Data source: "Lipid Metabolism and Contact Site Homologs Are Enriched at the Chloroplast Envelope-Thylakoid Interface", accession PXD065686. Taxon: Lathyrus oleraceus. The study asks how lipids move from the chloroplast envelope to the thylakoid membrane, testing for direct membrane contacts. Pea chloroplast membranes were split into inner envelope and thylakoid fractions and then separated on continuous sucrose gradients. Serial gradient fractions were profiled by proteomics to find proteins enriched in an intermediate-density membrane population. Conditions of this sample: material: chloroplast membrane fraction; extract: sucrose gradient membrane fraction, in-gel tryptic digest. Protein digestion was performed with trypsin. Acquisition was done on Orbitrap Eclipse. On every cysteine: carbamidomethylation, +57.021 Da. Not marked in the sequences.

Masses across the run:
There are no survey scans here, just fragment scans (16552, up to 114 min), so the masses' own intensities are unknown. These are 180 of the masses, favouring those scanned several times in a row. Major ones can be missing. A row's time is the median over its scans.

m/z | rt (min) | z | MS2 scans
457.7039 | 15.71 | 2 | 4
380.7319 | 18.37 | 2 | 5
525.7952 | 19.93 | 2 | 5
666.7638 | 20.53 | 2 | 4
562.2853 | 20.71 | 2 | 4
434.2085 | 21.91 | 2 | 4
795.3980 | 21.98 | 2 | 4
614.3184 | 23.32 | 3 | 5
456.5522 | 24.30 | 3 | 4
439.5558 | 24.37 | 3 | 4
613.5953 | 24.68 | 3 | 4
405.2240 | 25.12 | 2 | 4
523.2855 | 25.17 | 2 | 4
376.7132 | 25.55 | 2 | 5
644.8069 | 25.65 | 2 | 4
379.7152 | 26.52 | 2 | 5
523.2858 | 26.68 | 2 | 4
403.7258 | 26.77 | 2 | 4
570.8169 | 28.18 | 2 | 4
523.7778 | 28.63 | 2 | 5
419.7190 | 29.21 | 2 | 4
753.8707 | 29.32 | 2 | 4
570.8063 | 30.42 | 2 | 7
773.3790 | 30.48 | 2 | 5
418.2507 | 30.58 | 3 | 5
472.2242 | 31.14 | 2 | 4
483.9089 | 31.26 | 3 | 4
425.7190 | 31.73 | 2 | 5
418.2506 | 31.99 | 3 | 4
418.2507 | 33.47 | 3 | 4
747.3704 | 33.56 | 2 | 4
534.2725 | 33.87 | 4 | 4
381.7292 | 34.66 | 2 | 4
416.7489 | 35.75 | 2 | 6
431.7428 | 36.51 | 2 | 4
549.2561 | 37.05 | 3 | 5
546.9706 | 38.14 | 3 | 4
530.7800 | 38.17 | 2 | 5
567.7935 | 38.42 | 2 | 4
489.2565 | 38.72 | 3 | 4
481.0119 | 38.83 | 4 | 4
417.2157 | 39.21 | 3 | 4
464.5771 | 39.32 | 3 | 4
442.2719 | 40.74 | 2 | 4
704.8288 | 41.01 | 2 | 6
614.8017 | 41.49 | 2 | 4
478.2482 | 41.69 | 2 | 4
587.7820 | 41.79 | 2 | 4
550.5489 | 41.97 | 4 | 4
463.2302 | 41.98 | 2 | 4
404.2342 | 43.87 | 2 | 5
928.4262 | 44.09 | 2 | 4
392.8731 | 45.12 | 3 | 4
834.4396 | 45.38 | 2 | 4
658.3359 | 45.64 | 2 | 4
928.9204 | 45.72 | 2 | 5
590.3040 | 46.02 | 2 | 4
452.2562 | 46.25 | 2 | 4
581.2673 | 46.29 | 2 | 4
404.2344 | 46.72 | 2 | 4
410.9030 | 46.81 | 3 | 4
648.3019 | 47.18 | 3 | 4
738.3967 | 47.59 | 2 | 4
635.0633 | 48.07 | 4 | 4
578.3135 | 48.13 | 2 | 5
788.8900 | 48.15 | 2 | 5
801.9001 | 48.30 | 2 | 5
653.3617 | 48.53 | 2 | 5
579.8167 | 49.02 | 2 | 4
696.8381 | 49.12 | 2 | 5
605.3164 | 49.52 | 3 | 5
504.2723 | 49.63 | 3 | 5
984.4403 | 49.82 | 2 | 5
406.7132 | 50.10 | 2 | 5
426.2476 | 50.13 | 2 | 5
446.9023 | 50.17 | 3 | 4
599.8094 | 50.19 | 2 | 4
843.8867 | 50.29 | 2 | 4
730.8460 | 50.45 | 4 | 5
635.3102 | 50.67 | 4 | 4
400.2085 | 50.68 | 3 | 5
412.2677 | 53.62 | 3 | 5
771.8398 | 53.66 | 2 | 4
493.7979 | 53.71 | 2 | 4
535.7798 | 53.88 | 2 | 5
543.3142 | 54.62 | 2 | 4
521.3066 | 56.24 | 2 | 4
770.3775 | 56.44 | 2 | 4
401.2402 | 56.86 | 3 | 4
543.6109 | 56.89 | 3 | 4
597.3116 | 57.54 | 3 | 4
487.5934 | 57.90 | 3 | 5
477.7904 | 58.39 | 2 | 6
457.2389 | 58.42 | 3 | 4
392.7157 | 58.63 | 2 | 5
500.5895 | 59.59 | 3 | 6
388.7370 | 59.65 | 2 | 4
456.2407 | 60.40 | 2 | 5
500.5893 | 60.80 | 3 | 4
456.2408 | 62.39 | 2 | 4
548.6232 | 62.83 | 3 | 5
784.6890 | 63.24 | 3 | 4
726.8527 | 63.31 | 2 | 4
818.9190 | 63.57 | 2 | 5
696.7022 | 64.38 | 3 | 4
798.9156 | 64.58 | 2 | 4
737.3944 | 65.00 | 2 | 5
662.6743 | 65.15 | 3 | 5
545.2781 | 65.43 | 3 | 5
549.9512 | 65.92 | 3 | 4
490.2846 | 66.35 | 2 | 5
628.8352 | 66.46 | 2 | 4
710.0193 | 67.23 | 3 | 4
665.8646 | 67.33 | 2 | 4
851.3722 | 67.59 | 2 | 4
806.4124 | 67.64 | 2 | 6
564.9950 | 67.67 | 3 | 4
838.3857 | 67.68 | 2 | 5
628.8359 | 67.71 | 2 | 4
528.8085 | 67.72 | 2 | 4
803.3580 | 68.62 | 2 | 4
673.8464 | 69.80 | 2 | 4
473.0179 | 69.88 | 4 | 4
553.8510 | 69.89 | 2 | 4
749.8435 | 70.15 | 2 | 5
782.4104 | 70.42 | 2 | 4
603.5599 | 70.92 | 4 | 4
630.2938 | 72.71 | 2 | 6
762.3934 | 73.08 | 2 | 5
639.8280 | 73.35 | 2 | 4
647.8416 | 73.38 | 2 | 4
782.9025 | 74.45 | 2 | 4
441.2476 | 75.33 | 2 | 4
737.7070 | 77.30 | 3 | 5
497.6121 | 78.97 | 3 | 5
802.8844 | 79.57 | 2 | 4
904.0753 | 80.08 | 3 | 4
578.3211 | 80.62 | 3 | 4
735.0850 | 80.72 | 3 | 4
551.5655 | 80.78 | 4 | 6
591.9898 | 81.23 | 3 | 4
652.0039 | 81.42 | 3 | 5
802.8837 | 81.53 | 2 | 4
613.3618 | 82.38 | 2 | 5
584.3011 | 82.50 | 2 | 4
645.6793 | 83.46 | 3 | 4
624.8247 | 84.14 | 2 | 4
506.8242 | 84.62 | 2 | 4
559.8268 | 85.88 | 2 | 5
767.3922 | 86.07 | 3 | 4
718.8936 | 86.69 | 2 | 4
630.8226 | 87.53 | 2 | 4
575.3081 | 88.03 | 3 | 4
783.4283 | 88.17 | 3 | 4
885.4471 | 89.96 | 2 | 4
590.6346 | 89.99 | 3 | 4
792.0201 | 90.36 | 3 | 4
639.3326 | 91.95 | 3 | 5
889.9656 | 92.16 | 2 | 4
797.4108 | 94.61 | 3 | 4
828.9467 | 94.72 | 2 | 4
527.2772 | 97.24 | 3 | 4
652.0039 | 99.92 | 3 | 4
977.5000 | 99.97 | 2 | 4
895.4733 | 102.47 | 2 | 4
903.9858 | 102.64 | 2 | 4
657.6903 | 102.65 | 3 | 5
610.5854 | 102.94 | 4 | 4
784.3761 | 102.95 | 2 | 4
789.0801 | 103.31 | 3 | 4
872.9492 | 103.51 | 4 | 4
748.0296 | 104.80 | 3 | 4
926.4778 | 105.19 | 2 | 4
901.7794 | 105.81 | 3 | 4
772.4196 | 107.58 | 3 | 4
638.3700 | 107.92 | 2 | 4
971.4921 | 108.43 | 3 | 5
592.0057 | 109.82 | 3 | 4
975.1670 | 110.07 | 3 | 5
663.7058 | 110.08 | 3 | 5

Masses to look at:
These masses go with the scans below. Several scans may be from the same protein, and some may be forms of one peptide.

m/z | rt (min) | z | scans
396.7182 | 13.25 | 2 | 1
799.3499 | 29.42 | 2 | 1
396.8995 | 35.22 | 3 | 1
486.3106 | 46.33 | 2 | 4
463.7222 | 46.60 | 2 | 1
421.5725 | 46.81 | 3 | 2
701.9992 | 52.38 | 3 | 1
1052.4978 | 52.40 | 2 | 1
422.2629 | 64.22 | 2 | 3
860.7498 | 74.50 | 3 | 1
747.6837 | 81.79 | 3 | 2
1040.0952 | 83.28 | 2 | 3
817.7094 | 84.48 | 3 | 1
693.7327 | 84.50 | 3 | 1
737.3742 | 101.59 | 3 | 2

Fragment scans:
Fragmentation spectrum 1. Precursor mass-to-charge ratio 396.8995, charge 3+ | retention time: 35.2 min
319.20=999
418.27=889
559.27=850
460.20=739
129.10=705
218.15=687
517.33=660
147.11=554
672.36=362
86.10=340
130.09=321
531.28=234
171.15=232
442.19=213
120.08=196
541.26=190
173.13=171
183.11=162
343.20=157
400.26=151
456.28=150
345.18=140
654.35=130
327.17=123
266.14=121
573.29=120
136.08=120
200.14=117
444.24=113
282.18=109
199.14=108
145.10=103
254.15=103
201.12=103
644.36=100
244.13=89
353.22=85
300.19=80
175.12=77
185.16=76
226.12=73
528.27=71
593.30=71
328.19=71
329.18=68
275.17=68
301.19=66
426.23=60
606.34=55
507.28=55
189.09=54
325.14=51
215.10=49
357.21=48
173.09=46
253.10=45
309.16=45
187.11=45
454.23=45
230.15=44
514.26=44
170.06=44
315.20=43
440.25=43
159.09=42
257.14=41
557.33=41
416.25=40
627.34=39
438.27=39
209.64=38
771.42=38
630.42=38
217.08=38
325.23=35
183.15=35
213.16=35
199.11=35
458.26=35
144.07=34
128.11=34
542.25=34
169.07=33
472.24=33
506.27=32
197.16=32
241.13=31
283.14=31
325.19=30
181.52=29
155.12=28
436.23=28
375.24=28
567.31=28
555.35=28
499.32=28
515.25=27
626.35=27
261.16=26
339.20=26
Interpreted peaks:
147.11	y1 +K
218.15	y2 +A
319.20	y3 +T
418.27	y4 +V
209.64	y4 2+
517.33	y5 +V
630.42	y6 +L
217.08	b2 +DT
345.18	b3 +K
173.09	b3 2+
460.20	b4 +D
559.27	b5 +V
672.36	b6 +L
771.42	b7 +V
129.10	y1-H2O
130.09	y1-NH3
200.14	y2-H2O
201.12	y2-NH3
301.19	y3-H2O
400.26	y4-H2O
499.32	y5-H2O
327.17	b3-H2O
442.19	b4-H2O
541.26	b5-H2O
654.35	b6-H2O
189.09	a2
531.28	a5
644.36	a6
171.15	VV-CO internal
185.16	VL-CO internal
187.11	DV-CO internal
199.14	VV internal
213.16	VL internal
215.10	DV internal
230.15	TK internal
244.13	KD internal
282.18	VVT-H2O internal
300.19	VVT internal
328.19	DVL internal
343.20	KDV internal
444.24	TKDV internal
456.28	KDVL internal
86.10	immonium L/I
Peptide: DTKDVLVVTAK - secure
From: ADP,ATP carrier protein (KIW84_077087, A0A9D4W1I7)

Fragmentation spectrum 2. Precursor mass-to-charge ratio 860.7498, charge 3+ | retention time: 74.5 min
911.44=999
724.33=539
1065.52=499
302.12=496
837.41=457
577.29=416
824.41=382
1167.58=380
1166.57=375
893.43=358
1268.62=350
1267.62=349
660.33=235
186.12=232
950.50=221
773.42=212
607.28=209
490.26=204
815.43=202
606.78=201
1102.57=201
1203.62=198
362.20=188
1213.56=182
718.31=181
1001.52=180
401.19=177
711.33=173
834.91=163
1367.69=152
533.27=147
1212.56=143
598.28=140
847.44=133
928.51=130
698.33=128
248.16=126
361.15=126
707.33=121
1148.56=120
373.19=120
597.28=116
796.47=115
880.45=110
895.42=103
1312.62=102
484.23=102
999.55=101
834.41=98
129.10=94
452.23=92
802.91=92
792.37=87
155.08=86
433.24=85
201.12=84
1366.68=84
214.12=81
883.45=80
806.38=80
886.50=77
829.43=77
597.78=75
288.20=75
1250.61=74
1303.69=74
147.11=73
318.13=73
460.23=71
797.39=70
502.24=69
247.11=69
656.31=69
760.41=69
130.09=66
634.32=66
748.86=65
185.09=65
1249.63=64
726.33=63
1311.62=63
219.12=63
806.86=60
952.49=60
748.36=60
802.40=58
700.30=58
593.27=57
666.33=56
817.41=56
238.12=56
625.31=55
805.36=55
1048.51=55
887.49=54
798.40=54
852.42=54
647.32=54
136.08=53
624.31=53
Interpreted peaks: -
Peptide: unknown

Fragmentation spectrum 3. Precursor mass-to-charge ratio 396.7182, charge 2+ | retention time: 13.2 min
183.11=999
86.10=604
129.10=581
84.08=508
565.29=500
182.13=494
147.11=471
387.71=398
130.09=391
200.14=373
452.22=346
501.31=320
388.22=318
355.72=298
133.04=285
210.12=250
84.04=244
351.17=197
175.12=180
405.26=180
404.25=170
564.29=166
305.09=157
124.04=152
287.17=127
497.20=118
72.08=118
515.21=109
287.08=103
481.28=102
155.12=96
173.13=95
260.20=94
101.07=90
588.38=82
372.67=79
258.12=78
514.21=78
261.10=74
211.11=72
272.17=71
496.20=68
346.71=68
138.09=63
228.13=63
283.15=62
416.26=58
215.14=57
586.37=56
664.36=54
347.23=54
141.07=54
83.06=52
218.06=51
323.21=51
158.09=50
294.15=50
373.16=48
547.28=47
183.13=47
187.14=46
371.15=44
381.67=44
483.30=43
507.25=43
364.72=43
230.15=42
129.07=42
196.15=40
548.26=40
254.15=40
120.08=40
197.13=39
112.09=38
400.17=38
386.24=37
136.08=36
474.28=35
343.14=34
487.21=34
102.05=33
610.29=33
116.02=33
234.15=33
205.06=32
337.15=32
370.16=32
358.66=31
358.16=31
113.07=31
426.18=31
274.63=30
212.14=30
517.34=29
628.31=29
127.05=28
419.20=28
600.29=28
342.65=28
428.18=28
Interpreted peaks:
147.11	y1 +K
294.15	y2 +M(+15.99)
351.17	y3 +G
452.22	y4 +T
565.29	y5 +L
283.15	y5 2+
664.36	y6 +V
228.13	b2 +QV
129.10	y1-H2O
130.09	y1-NH3
230.15	y2-CH4SO
287.17	y3-CH4SO
388.22	y4-CH4SO
501.31	y5-CH4SO
210.12	b2-H2O
211.11	b2-NH3
323.21	b3-H2O
481.28	b5-H2O
628.31	b6-H2O
101.07	a1
200.14	a2
364.72	p-CH4SO 2+
387.71	p-H2O 2+
419.20	LTGM(+15.99) internal
72.08	immonium V
84.04	immonium Q-NH3
84.08	immonium K-NH3
86.10	immonium L/I
Peptide: QVLTGM(+15.99)K - secure
From: peptidylprolyl isomerase (KIW84_054677, A0A9D5AEU5)

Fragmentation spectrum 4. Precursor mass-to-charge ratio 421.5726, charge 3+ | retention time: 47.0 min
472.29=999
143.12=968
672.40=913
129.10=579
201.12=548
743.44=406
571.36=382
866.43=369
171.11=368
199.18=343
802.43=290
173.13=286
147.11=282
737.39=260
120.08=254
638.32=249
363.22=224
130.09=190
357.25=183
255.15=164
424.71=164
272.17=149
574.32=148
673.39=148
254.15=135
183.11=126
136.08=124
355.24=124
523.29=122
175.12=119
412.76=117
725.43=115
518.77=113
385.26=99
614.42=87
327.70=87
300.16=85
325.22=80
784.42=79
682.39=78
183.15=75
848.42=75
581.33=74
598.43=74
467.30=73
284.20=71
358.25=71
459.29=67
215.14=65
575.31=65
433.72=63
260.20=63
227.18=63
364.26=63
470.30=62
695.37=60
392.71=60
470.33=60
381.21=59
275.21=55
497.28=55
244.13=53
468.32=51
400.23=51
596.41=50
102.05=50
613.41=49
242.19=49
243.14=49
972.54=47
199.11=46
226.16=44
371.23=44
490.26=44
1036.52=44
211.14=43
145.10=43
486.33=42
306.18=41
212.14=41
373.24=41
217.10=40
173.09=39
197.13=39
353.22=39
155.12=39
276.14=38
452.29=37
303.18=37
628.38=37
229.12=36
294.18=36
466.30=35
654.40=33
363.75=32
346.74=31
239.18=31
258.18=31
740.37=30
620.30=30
Interpreted peaks:
147.11	y1 +K
275.21	y2 +K
523.29	y4 +TM(+15.99)
638.32	y5 +D
737.39	y6 +V
866.43	y7 +E
433.72	y7 2+
490.26	y8 2+ +I
518.77	y9 2+ +G
575.31	y10 2+ +L
227.18	b2 +IL
284.20	b3 +G
129.10	y1-H2O
130.09	y1-NH3
258.18	y2-NH3
459.29	y4-CH4SO
574.32	y5-CH4SO
620.30	y5-H2O
673.39	y6-CH4SO
802.43	y7-CH4SO
848.42	y7-H2O
424.71	y7-H2O 2+
972.54	y9-CH4SO
199.18	a2
102.05	immonium E
Peptide: ILGIEVDTM(+15.99)KK - secure
From: ADP,ATP carrier protein (KIW84_077087, A0A9D4W1I7)

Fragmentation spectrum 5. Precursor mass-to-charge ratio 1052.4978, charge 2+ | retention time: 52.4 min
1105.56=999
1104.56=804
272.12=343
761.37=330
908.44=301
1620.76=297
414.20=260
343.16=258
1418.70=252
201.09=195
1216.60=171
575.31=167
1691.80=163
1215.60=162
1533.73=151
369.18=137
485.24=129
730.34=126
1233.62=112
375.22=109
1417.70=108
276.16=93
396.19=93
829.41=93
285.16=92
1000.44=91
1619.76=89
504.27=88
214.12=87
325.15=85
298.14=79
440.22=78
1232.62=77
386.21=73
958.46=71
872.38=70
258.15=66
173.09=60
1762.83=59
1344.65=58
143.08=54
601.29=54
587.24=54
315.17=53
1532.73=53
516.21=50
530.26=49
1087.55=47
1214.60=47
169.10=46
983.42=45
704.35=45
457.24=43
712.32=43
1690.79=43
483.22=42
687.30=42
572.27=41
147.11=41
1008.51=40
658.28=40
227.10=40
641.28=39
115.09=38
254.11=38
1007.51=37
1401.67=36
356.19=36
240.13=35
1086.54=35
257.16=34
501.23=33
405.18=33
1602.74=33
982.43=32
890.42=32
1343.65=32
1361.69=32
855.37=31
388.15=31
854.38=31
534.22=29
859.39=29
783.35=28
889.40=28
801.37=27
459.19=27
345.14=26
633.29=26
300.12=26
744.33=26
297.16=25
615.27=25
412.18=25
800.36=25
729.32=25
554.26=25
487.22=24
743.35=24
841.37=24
Interpreted peaks:
147.11	y1 +K
276.16	y2 +E
375.22	y3 +V
504.27	y4 +E
575.31	y5 +A
704.35	y6 +E
761.37	y7 +G
908.44	y8 +F
1007.51	y9 +V
1104.56	y10 +P
1232.62	y11 +Q
1417.70	y13 +GQ
1532.73	y14 +D
1619.76	y15 +S
1690.79	y16 +A
201.09	b2 +AE
272.12	b3 +A
343.16	b4 +A
414.20	b5 +A
485.24	b6 +A
572.27	b7 +S
687.30	b8 +D
872.38	b10 +GQ
1000.44	b11 +Q
258.15	y2-H2O
743.35	y7-H2O
1214.60	y11-H2O
1215.60	y11-NH3
1343.65	y12-NH3
1602.74	y15-NH3
801.37	y15-H2O 2+
254.11	b3-H2O
325.15	b4-H2O
396.19	b5-H2O
554.26	b7-H2O
982.43	b11-H2O
173.09	a2
315.17	a4
386.21	a5
457.24	a6
115.09	AA-CO internal
143.08	AA internal
214.12	AAA internal
285.16	AAAA internal
345.14	AASD internal
388.15	SDGQ internal
405.18	FGEA internal
530.26	PVFGE internal
1008.51	y9 13C
1105.56	y10 13C
1216.60	y11-NH3 13C
1233.62	y11 13C
Peptide: AEAAAASDGQQPVFGEAEVEK - secure
From: ADP,ATP carrier protein (KIW84_077087, A0A9D4W1I7)

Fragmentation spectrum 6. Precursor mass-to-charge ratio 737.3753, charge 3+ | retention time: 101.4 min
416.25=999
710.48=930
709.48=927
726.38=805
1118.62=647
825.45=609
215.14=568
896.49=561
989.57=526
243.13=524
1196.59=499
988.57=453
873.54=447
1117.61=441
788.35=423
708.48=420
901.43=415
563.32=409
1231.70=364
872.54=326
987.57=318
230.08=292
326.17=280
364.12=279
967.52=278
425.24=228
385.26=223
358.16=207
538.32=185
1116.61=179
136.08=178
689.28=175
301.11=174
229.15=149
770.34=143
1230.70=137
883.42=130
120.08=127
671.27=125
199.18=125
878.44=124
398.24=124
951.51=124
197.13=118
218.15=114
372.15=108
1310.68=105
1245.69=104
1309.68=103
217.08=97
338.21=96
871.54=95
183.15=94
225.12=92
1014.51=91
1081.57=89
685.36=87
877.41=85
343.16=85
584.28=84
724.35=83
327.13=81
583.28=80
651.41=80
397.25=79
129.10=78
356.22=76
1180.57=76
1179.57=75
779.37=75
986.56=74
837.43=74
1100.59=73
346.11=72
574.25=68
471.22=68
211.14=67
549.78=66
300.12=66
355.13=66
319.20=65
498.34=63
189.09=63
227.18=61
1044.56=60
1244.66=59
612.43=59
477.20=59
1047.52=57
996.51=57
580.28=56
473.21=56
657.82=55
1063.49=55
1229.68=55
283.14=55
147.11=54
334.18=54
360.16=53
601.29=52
Interpreted peaks:
147.11	y1 +K
218.15	y2 +A
319.20	y3 +T
416.25	y4 +P
563.32	y5 +F
726.38	y6 +Y
825.45	y7 +V
896.49	y8 +A
967.52	y9 +A
1081.57	y10 +N
1196.59	y11 +N(+0.98)
1309.68	y12 +I
217.08	b2 +SE
364.12	b3 +M(+15.99)
574.25	b5 +PL
689.28	b6 +D
788.35	b7 +V
901.43	b8 +L
1014.51	b9 +I
129.10	y1-H2O
398.24	y4-H2O
1179.57	y11-NH3
300.12	b3-CH4SO
346.11	b3-H2O
671.27	b6-H2O
724.35	b7-CH4SO
770.34	b7-H2O
837.43	b8-CH4SO
883.42	b8-H2O
996.51	b9-H2O
189.09	a2
301.11	N(+0.98)NA internal
326.17	PLD internal
334.18	AVY internal
343.16	IN(+0.98)N internal
372.15	N(+0.98)NAA internal
425.24	PLDV internal
473.21	M(+15.99)PLD internal
538.32	PLDVL internal
651.41	PLDVLI internal
120.08	immonium F
136.08	immonium Y
1180.57	y11-NH3 13C
1310.68	y12 13C
Peptide: SEM(+15.99)PLDVLIN(+0.98)NAAVYFPTAK - probable; or SEM(+15.99)PLDVLINN(+0.98)AAVYFPTAK - outside chance
Same sequence; the site is what is uncertain.
From: Protochlorophyllide reductase, chloroplastic (3PCR, Q01289)

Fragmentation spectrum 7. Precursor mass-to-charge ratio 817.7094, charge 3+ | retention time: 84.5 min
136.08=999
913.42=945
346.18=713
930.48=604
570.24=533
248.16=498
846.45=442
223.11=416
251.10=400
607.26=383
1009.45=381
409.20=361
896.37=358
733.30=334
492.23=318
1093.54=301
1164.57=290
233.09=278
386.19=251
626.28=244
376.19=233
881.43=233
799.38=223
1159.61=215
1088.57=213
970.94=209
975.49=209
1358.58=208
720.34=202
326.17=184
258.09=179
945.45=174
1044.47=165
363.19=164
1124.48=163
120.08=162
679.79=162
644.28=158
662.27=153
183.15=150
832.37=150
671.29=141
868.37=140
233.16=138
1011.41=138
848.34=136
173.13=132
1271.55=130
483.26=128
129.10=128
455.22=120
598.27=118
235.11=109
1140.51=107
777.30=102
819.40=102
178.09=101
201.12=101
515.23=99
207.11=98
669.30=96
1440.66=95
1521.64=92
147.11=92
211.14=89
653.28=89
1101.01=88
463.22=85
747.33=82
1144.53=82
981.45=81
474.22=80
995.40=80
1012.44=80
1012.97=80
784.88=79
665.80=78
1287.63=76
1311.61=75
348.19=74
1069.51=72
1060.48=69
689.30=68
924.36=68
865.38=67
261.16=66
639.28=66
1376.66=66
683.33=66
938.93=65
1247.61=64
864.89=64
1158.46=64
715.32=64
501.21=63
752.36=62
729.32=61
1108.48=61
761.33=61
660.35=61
Interpreted peaks:
147.11	y1 +K
248.16	y2 +T
363.19	y3 +D
492.23	y4 +E
607.26	y5 +D
720.34	y6 +L
409.20	y7 2+ +P
930.48	y8 +I
1093.54	y9 +Y
1164.57	y10 +A
1311.61	y11 +M(+15.99)
1440.66	y12 +E
784.88	y13 2+ +K
864.89	y14 2+ +C
913.42	y15 2+ +P
970.94	y16 2+ +D
1044.47	y17 2+ +F
1101.01	y18 2+ +L
1144.53	y19 2+ +S
251.10	b2 +YS
626.28	b5 +LFD
1140.51	b9
644.28	b10 2+ +M(+15.99)
1358.58	b11 +A
679.79	b11 2+
1521.64	b12 +Y
761.33	b12 2+
129.10	y1-H2O
474.22	y4-H2O
799.38	y7-H2O
1247.61	y11-CH4SO
1376.66	y12-CH4SO
881.43	y15-CH4SO 2+
938.93	y16-CH4SO 2+
233.09	b2-H2O
346.18	b3-H2O
223.11	a2
173.13	SL-CO internal
183.15	IP-CO internal
201.12	SL internal
207.11	AY-CO internal
211.14	IP internal
233.16	LF-CO internal
235.11	AY internal
258.09	PC internal
261.16	LF internal
326.17	PLD internal
348.19	SLF internal
376.19	LFD internal
386.19	PCK internal
455.22	PLDE internal
463.22	SLFD internal
501.21	DPCK internal
515.23	PCKE internal
570.24	PLDED internal
662.27	PCKEM(+15.99) internal
671.29	PLDEDT internal
733.30	PCKEM(+15.99)A internal
120.08	immonium F
136.08	immonium Y
Peptide: YSLFDPCKEM(+15.99)AYIPLDEDTK - secure
From: ADP,ATP carrier protein (KIW84_077087, A0A9D4W1I7)

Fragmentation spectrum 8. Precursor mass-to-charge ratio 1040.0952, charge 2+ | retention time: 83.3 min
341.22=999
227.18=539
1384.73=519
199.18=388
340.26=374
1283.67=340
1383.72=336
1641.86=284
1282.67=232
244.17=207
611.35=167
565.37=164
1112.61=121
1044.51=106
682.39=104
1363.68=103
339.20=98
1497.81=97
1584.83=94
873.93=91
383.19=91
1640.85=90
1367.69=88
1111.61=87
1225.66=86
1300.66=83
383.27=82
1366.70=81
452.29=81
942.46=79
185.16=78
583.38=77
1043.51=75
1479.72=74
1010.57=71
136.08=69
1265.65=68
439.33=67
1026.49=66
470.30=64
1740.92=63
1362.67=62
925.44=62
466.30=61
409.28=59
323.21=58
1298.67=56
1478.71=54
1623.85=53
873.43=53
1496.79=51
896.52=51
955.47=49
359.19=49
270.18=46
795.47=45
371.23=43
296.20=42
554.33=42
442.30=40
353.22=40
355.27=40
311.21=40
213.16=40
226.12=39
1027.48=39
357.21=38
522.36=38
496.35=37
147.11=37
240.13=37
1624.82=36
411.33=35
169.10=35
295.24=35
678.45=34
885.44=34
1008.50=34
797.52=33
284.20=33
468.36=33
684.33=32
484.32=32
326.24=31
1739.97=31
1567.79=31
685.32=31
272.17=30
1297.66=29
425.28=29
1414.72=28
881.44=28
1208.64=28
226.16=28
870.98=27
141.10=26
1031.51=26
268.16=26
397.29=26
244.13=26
Interpreted peaks:
147.11	y1 +K
244.17	y2 +P
341.22	y3 +P
554.33	y5 +NV
611.35	y6 +G
682.39	y7 +A
795.47	y8 +L
896.52	y9 +T
1010.57	y10 +N
1111.61	y11 +T
1225.66	y12 +N
1282.67	y13 +G
1383.72	y14 +T
1496.79	y15 +I
1640.85	y17 +GS
227.18	b2 +LI
340.26	b3 +I
439.33	b4 +V
496.35	b5 +G
583.38	b6 +S
797.52	b8 +IT
226.16	y2-H2O
323.21	y3-H2O
1208.64	y12-NH3
1265.65	y13-NH3
1366.70	y14-NH3
1623.85	y17-NH3
565.37	b6-H2O
678.45	b7-H2O
199.18	a2
411.33	a4
468.36	a5
185.16	IV-CO internal
213.16	IV internal
270.18	IVG internal
326.24	IIV internal
357.21	IVGS internal
359.19	GSIT internal
383.27	IIVG internal
1112.61	y11 13C
1283.67	y13 13C
1367.69	y14-NH3 13C
1384.73	y14 13C
Peptide: LIIVGSITGNTNTLAGNVPPK - secure
From: Protochlorophyllide reductase, chloroplastic (3PCR, Q01289)

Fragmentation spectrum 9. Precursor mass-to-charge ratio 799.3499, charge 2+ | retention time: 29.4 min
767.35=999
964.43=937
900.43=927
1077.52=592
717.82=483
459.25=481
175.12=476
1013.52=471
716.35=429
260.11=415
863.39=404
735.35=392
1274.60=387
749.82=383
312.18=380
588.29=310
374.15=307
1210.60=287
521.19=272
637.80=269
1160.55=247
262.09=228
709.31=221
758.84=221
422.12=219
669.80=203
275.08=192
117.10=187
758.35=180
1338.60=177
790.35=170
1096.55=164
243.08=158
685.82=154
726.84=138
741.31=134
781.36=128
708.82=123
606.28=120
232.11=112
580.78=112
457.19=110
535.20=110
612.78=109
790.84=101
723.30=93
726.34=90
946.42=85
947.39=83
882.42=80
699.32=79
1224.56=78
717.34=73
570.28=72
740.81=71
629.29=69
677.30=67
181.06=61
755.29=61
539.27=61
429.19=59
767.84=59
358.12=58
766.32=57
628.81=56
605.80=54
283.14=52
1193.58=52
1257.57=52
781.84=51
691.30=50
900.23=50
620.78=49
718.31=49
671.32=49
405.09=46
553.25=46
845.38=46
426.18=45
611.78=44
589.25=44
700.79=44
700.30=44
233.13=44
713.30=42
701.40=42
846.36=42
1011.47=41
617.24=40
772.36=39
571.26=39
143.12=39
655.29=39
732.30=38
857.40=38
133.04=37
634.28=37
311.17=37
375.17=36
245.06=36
Interpreted peaks:
175.12	y1 +R
312.18	y2 +H
459.25	y3 +F
588.29	y4 +E
716.35	y5 +Q
863.39	y6 +M(+15.99)
964.43	y7 +T
1077.52	y8 +L
539.27	y8 2+
612.78	y9 2+ +M(+15.99)
1338.60	y10 +N
669.80	y10 2+
749.82	y11 2+ +C
260.11	b2 +VC
374.15	b3 +N
521.19	b4 +M(+15.99)
634.28	b5 +L
570.28	y4-H2O
699.32	y5-NH3
845.38	y6-H2O
846.36	y6-NH3
900.43	y7-CH4SO
946.42	y7-H2O
1013.52	y8-CH4SO
1160.55	y9-CH4SO
580.78	y9-CH4SO 2+
1274.60	y10-CH4SO
637.80	y10-CH4SO 2+
717.82	y11-CH4SO 2+
740.81	y11-H2O 2+
741.31	y11-NH3 2+
457.19	b4-CH4SO
617.24	b5-NH3
671.32	b6-CH4SO
232.11	a2
606.28	a5
767.35	p-CH4SO 2+
790.35	p-H2O 2+
790.84	p-NH3 2+
262.09	NM(+15.99) internal
275.08	CN internal
375.17	NM(+15.99)L internal
422.12	CNM(+15.99) internal
535.20	CNM(+15.99)L internal
133.04	immonium C(cam)
Peptide: VCNM(+15.99)LTM(+15.99)QEFHR - secure
From: Protochlorophyllide reductase, chloroplastic (3PCR, Q01289)

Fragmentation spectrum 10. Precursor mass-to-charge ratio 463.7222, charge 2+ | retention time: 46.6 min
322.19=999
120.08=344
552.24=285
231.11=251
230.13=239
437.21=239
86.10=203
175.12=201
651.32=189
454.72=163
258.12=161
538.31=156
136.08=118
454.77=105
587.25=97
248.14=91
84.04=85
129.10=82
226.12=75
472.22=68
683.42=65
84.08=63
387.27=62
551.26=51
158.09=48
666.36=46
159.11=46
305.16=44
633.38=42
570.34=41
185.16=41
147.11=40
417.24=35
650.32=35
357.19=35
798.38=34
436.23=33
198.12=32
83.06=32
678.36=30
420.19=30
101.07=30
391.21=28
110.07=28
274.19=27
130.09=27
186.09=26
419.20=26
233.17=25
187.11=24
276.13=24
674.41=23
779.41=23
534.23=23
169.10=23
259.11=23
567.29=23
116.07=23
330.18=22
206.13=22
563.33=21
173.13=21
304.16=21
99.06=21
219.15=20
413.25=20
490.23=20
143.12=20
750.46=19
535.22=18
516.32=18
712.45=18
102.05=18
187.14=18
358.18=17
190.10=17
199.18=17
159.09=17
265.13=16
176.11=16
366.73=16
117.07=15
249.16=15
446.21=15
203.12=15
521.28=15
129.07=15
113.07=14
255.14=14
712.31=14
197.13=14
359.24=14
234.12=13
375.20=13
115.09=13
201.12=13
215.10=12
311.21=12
Interpreted peaks:
175.12	y1 +R
322.19	y2 +F
437.21	y3 +N(+0.98)
552.24	y4 +D
651.32	y5 +V
798.38	y6 +F
276.13	b2 +QF
375.20	b3 +V
490.23	b4 +D
158.09	y1-NH3
305.16	y2-NH3
419.20	y3-H2O
420.19	y3-NH3
534.23	y4-H2O
535.22	y4-NH3
258.12	b2-H2O
259.11	b2-NH3
357.19	b3-H2O
358.18	b3-NH3
472.22	b4-H2O
587.25	b5-H2O
101.07	a1
248.14	a2
454.72	p-H2O 2+
187.11	VD-CO internal
215.10	VD internal
84.04	immonium Q-NH3
120.08	immonium F
Peptide: QFVDN(+0.98)FR - secure
From: Protochlorophyllide reductase, chloroplastic (3PCR, Q01289)

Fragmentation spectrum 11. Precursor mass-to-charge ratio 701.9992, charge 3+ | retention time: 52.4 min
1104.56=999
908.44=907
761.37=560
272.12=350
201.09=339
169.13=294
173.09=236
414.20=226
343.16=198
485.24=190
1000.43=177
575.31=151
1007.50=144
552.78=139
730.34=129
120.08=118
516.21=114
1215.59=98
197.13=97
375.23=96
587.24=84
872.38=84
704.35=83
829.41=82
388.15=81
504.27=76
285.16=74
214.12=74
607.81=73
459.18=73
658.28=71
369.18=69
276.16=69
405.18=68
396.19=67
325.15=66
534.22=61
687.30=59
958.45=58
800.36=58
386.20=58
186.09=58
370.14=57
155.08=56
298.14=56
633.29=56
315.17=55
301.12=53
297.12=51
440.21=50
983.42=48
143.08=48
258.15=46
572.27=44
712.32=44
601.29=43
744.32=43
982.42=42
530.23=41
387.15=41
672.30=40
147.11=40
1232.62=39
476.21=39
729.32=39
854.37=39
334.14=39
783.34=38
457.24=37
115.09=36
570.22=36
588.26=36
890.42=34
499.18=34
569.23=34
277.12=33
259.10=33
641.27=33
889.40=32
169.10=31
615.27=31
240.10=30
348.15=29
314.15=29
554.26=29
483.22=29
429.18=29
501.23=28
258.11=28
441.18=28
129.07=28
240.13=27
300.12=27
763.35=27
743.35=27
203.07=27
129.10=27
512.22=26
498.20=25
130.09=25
The same neutral mass as scan 5, at another charge and at about the same time. The peaks in common include scan 5's y4, y5, y6, y7, y8, y9, y10 and y11.
Interpreted peaks:
147.11	y1 +K
276.16	y2 +E
375.23	y3 +V
504.27	y4 +E
575.31	y5 +A
704.35	y6 +E
761.37	y7 +G
908.44	y8 +F
1007.50	y9 +V
1104.56	y10 +P
552.78	y10 2+
1232.62	y11 +Q
201.09	b2 +AE
272.12	b3 +A
343.16	b4 +A
414.20	b5 +A
485.24	b6 +A
572.27	b7 +S
687.30	b8 +D
744.32	b9 +G
872.38	b10 +Q
1000.43	b11 +Q
129.10	y1-H2O
130.09	y1-NH3
258.15	y2-H2O
1215.59	y11-NH3
607.81	y11-H2O 2+
325.15	b4-H2O
396.19	b5-H2O
554.26	b7-H2O
982.42	b11-H2O
983.42	b11-NH3
173.09	a2
315.17	a4
386.20	a5
457.24	a6
115.09	AA-CO internal
143.08	AA internal
169.13	PV-CO internal
186.09	GQ internal
197.13	PV internal
203.07	SD internal
214.12	AAA internal
240.10	GEA-H2O internal
258.11	GEA internal
285.16	AAAA internal
301.12	DGQ internal
314.15	GQQ internal
334.14	FGE internal
387.15	GEAE internal
388.15	SDGQ internal
405.18	FGEA internal
120.08	immonium F
Peptide: AEAAAASDGQQPVFGEAEVEK - secure
From: ADP,ATP carrier protein (KIW84_077087, A0A9D4W1I7)

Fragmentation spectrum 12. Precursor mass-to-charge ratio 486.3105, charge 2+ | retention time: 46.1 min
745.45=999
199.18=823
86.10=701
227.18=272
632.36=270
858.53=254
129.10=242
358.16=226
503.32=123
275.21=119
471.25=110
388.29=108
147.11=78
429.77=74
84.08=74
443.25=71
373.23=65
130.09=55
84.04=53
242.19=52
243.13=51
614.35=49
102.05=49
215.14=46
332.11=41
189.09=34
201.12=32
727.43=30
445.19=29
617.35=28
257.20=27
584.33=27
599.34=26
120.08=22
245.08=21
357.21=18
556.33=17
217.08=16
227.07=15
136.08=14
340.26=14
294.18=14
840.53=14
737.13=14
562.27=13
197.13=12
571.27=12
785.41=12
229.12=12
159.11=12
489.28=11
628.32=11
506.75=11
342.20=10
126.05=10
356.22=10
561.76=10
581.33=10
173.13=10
Interpreted peaks:
147.11	y1 +K
275.21	y2 +K
388.29	y3 +L
503.32	y4 +D
632.36	y5 +E
745.45	y6 +L
373.23	y6 2+
858.53	y7 +L
429.77	y7 2+
227.18	b2 +LL
340.26	b3 +L
584.33	b5 +ED
129.10	y1-H2O
130.09	y1-NH3
257.20	y2-H2O
614.35	y5-H2O
727.43	y6-H2O
840.53	y7-H2O
199.18	a2
556.33	a5
201.12	DL-CO internal
215.14	LE-CO internal
217.08	ED-CO internal
227.07	ED-H2O internal
229.12	DL internal
242.19	LK internal
243.13	LE internal
245.08	ED internal
356.22	LLE internal
357.21	DLK internal
358.16	LED internal
471.25	LLED internal
84.04	immonium E-H2O
84.08	immonium K-NH3
86.10	immonium L/I
102.05	immonium E
Peptide: LLLEDLKK - secure
From: Protochlorophyllide reductase, chloroplastic (3PCR, Q01289)

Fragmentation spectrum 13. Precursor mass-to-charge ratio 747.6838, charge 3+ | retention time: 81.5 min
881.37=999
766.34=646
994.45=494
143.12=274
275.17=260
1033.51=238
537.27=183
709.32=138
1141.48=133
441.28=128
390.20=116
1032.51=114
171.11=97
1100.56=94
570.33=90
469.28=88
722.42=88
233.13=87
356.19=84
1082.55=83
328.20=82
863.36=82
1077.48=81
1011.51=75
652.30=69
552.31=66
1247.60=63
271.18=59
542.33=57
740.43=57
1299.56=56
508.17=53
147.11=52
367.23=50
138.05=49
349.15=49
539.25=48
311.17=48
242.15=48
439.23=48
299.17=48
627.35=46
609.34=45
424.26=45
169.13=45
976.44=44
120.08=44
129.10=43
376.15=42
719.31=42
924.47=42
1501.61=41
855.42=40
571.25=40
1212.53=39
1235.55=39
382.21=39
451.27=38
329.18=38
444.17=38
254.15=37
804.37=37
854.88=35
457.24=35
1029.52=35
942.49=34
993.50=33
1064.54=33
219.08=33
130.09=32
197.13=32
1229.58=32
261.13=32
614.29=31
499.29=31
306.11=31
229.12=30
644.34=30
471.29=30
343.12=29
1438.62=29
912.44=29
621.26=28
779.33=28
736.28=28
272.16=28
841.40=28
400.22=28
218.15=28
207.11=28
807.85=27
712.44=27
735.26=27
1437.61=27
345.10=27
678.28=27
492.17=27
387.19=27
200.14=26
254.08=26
Interpreted peaks:
147.11	y1 +K
218.15	y2 +A
275.17	y3 +G
390.20	y4 +D
537.27	y5 +F
652.30	y6 +D
709.32	y7 +G
766.34	y8 +G
881.37	y9 +D
994.45	y10 +I
1141.48	y11 +M(+15.99)
571.25	y11 2+
1212.53	y12 +A
1299.56	y13 +S
1501.61	y15 +N(+0.98)S
807.85	y16 2+ +L
171.11	b2 +GL
242.15	b3 +A
299.17	b4 +G
356.19	b5 +G
469.28	b6 +L
570.33	b7 +T
627.35	b8 +G
740.43	b9 +L
942.49	b11 +N(+0.98)S
1029.52	b12 +S
1100.56	b13 +A
1247.60	b14 +M(+15.99)
129.10	y1-H2O
130.09	y1-NH3
200.14	y2-H2O
863.36	y9-H2O
976.44	y10-H2O
1077.48	y11-CH4SO
539.25	y11-CH4SO 2+
1235.55	y13-CH4SO
1437.61	y15-CH4SO
451.27	b6-H2O
552.31	b7-H2O
609.34	b8-H2O
722.42	b9-H2O
924.47	b11-H2O
1011.51	b12-H2O
1082.55	b13-H2O
1229.58	b14-H2O
143.12	a2
271.18	a4
328.20	a5
441.28	a6
542.33	a7
712.44	a9
219.08	AM(+15.99) internal
229.12	LN(+0.98) internal
233.13	M(+15.99)I-CO internal
254.15	GLT-H2O internal
261.13	M(+15.99)I internal
272.16	GLT internal
306.11	SAM(+15.99) internal
329.18	GGLT internal
345.10	DGGD internal
376.15	M(+15.99)ID internal
120.08	immonium F
1438.62	y15-CH4SO 13C
Peptide: GLAGGLTGLN(+0.98)SSAM(+15.99)IDGGDFDGAK - probable
From: Protochlorophyllide reductase, chloroplastic (3PCR, Q01289)

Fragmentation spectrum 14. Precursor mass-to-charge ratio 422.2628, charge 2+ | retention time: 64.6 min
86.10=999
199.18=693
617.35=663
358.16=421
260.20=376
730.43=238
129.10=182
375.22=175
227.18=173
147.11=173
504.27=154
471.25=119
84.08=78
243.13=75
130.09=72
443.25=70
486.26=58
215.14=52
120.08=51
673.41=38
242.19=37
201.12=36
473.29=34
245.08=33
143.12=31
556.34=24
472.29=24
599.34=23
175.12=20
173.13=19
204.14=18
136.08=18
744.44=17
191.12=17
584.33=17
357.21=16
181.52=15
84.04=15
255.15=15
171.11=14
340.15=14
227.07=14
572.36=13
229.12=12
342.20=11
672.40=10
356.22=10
Relative to scan 12, this peptide measures about 128.10 Da lighter. Recurring here: scan 12's b2, b5 and y1. Shifted by that mass: that scan's y3 to 260.20 (y2 here), y4 to 375.22 (y3 here), y5 to 504.27 (y4 here), y6 to 617.35 (y5 here), y7 to 730.43 (y6 here).
Interpreted peaks:
147.11	y1 +K
260.20	y2 +L
375.22	y3 +D
504.27	y4 +E
617.35	y5 +L
730.43	y6 +L
227.18	b2 +LL
584.33	b5 +LED
129.10	y1-H2O
130.09	y1-NH3
242.19	y2-H2O
357.21	y3-H2O
486.26	y4-H2O
599.34	y5-H2O
199.18	a2
556.34	a5
201.12	DL-CO internal
215.14	LE-CO internal
227.07	ED-H2O internal
229.12	DL internal
243.13	LE internal
245.08	ED internal
340.15	LED-H2O internal
356.22	LLE internal
358.16	LED internal
471.25	LLED internal
84.04	immonium E-H2O
84.08	immonium K-NH3
86.10	immonium L/I
Peptide: LLLEDLK - secure
From: Protochlorophyllide reductase, chloroplastic (3PCR, Q01289)

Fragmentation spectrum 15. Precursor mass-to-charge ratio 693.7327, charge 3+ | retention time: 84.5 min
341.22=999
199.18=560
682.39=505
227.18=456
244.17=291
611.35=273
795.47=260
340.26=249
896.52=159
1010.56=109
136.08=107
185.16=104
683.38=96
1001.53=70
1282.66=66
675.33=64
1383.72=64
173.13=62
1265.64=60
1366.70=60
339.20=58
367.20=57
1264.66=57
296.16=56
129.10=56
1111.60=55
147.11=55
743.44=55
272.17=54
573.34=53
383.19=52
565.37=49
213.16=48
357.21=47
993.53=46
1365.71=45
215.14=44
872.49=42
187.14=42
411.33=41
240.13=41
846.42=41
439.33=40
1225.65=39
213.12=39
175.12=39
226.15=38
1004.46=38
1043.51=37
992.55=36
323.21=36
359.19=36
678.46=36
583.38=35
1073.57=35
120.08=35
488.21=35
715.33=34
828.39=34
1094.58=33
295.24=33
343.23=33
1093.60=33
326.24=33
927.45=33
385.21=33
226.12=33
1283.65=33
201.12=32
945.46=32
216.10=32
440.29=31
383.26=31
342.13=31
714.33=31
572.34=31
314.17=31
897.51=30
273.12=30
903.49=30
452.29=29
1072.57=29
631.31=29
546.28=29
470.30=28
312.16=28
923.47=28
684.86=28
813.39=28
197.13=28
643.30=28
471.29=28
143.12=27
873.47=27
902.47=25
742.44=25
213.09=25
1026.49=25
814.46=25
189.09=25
Same neutral mass as scan 8, in a different charge state. Recurring here: scan 8's y6, y7, y8, y9, y10, y11, y12 and y14.
Interpreted peaks:
147.11	y1 +K
244.17	y2 +P
341.22	y3 +P
440.29	y4 +V
611.35	y6 +GN
682.39	y7 +A
795.47	y8 +L
896.52	y9 +T
1010.56	y10 +N
1111.60	y11 +T
1225.65	y12 +N
1383.72	y14 +TG
227.18	b2 +LI
340.26	b3 +I
439.33	b4 +V
583.38	b6 +GS
129.10	y1-H2O
226.15	y2-H2O
323.21	y3-H2O
992.55	y10-H2O
993.53	y10-NH3
1093.60	y11-H2O
1094.58	y11-NH3
1264.66	y13-H2O
1265.64	y13-NH3
1365.71	y14-H2O
1366.70	y14-NH3
565.37	b6-H2O
678.46	b7-H2O
199.18	a2
411.33	a4
173.13	SI-CO internal
185.16	IV-CO internal
187.14	IT-CO internal
197.13	VP internal
201.12	SI internal
213.16	IV internal
215.14	IT internal
216.10	NT internal
273.12	TGN internal
326.24	IIV internal
357.21	IVGS internal
359.19	GSIT internal
383.26	IIVG internal
Peptide: LIIVGSITGNTNTLAGNVPPK - secure
From: Protochlorophyllide reductase, chloroplastic (3PCR, Q01289)

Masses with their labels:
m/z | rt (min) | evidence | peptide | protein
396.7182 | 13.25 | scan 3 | QVLTGM(+15.99)K | peptidylprolyl isomerase (A0A9D5AEU5)
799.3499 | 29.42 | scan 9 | VCNM(+15.99)LTM(+15.99)QEFHR | 3PCR
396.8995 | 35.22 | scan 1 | DTKDVLVVTAK | ADP,ATP carrier protein (A0A9D4W1I7)
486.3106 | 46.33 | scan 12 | LLLEDLKK | 3PCR
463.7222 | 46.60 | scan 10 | QFVDN(+0.98)FR | 3PCR
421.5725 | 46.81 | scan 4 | ILGIEVDTM(+15.99)KK | ADP,ATP carrier protein (A0A9D4W1I7)
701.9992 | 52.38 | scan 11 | AEAAAASDGQQPVFGEAEVEK | ADP,ATP carrier protein (A0A9D4W1I7)
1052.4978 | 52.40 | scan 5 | AEAAAASDGQQPVFGEAEVEK | ADP,ATP carrier protein (A0A9D4W1I7)
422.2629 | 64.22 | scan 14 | LLLEDLK | 3PCR
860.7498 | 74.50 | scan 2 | no label | -
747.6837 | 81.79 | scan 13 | GLAGGLTGLN(+0.98)SSAM(+15.99)IDGGDFDGAK | 3PCR
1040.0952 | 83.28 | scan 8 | LIIVGSITGNTNTLAGNVPPK | 3PCR
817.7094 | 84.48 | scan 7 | YSLFDPCKEM(+15.99)AYIPLDEDTK | ADP,ATP carrier protein (A0A9D4W1I7)
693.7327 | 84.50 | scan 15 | LIIVGSITGNTNTLAGNVPPK | 3PCR
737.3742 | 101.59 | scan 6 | SEM(+15.99)PLDVLIN(+0.98)NAAVYFPTAK (site uncertain) | 3PCR

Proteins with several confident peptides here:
- Scans 1, 4, 5, 7 and 11: 4 peptides of ADP,ATP carrier protein (KIW84_077087, A0A9D4W1I7). These scans cover residues 75-95, 99-109, 129-139 and 487-506 of its 619 residues.
- Scans 6, 8, 9, 10, 12, 13, 14 and 15: 7 peptides of Protochlorophyllide reductase, chloroplastic (3PCR, Q01289). These scans cover residues 153-159, 161-180, 206-213, 221-241, 249-272 and 279-290 of its 399 residues.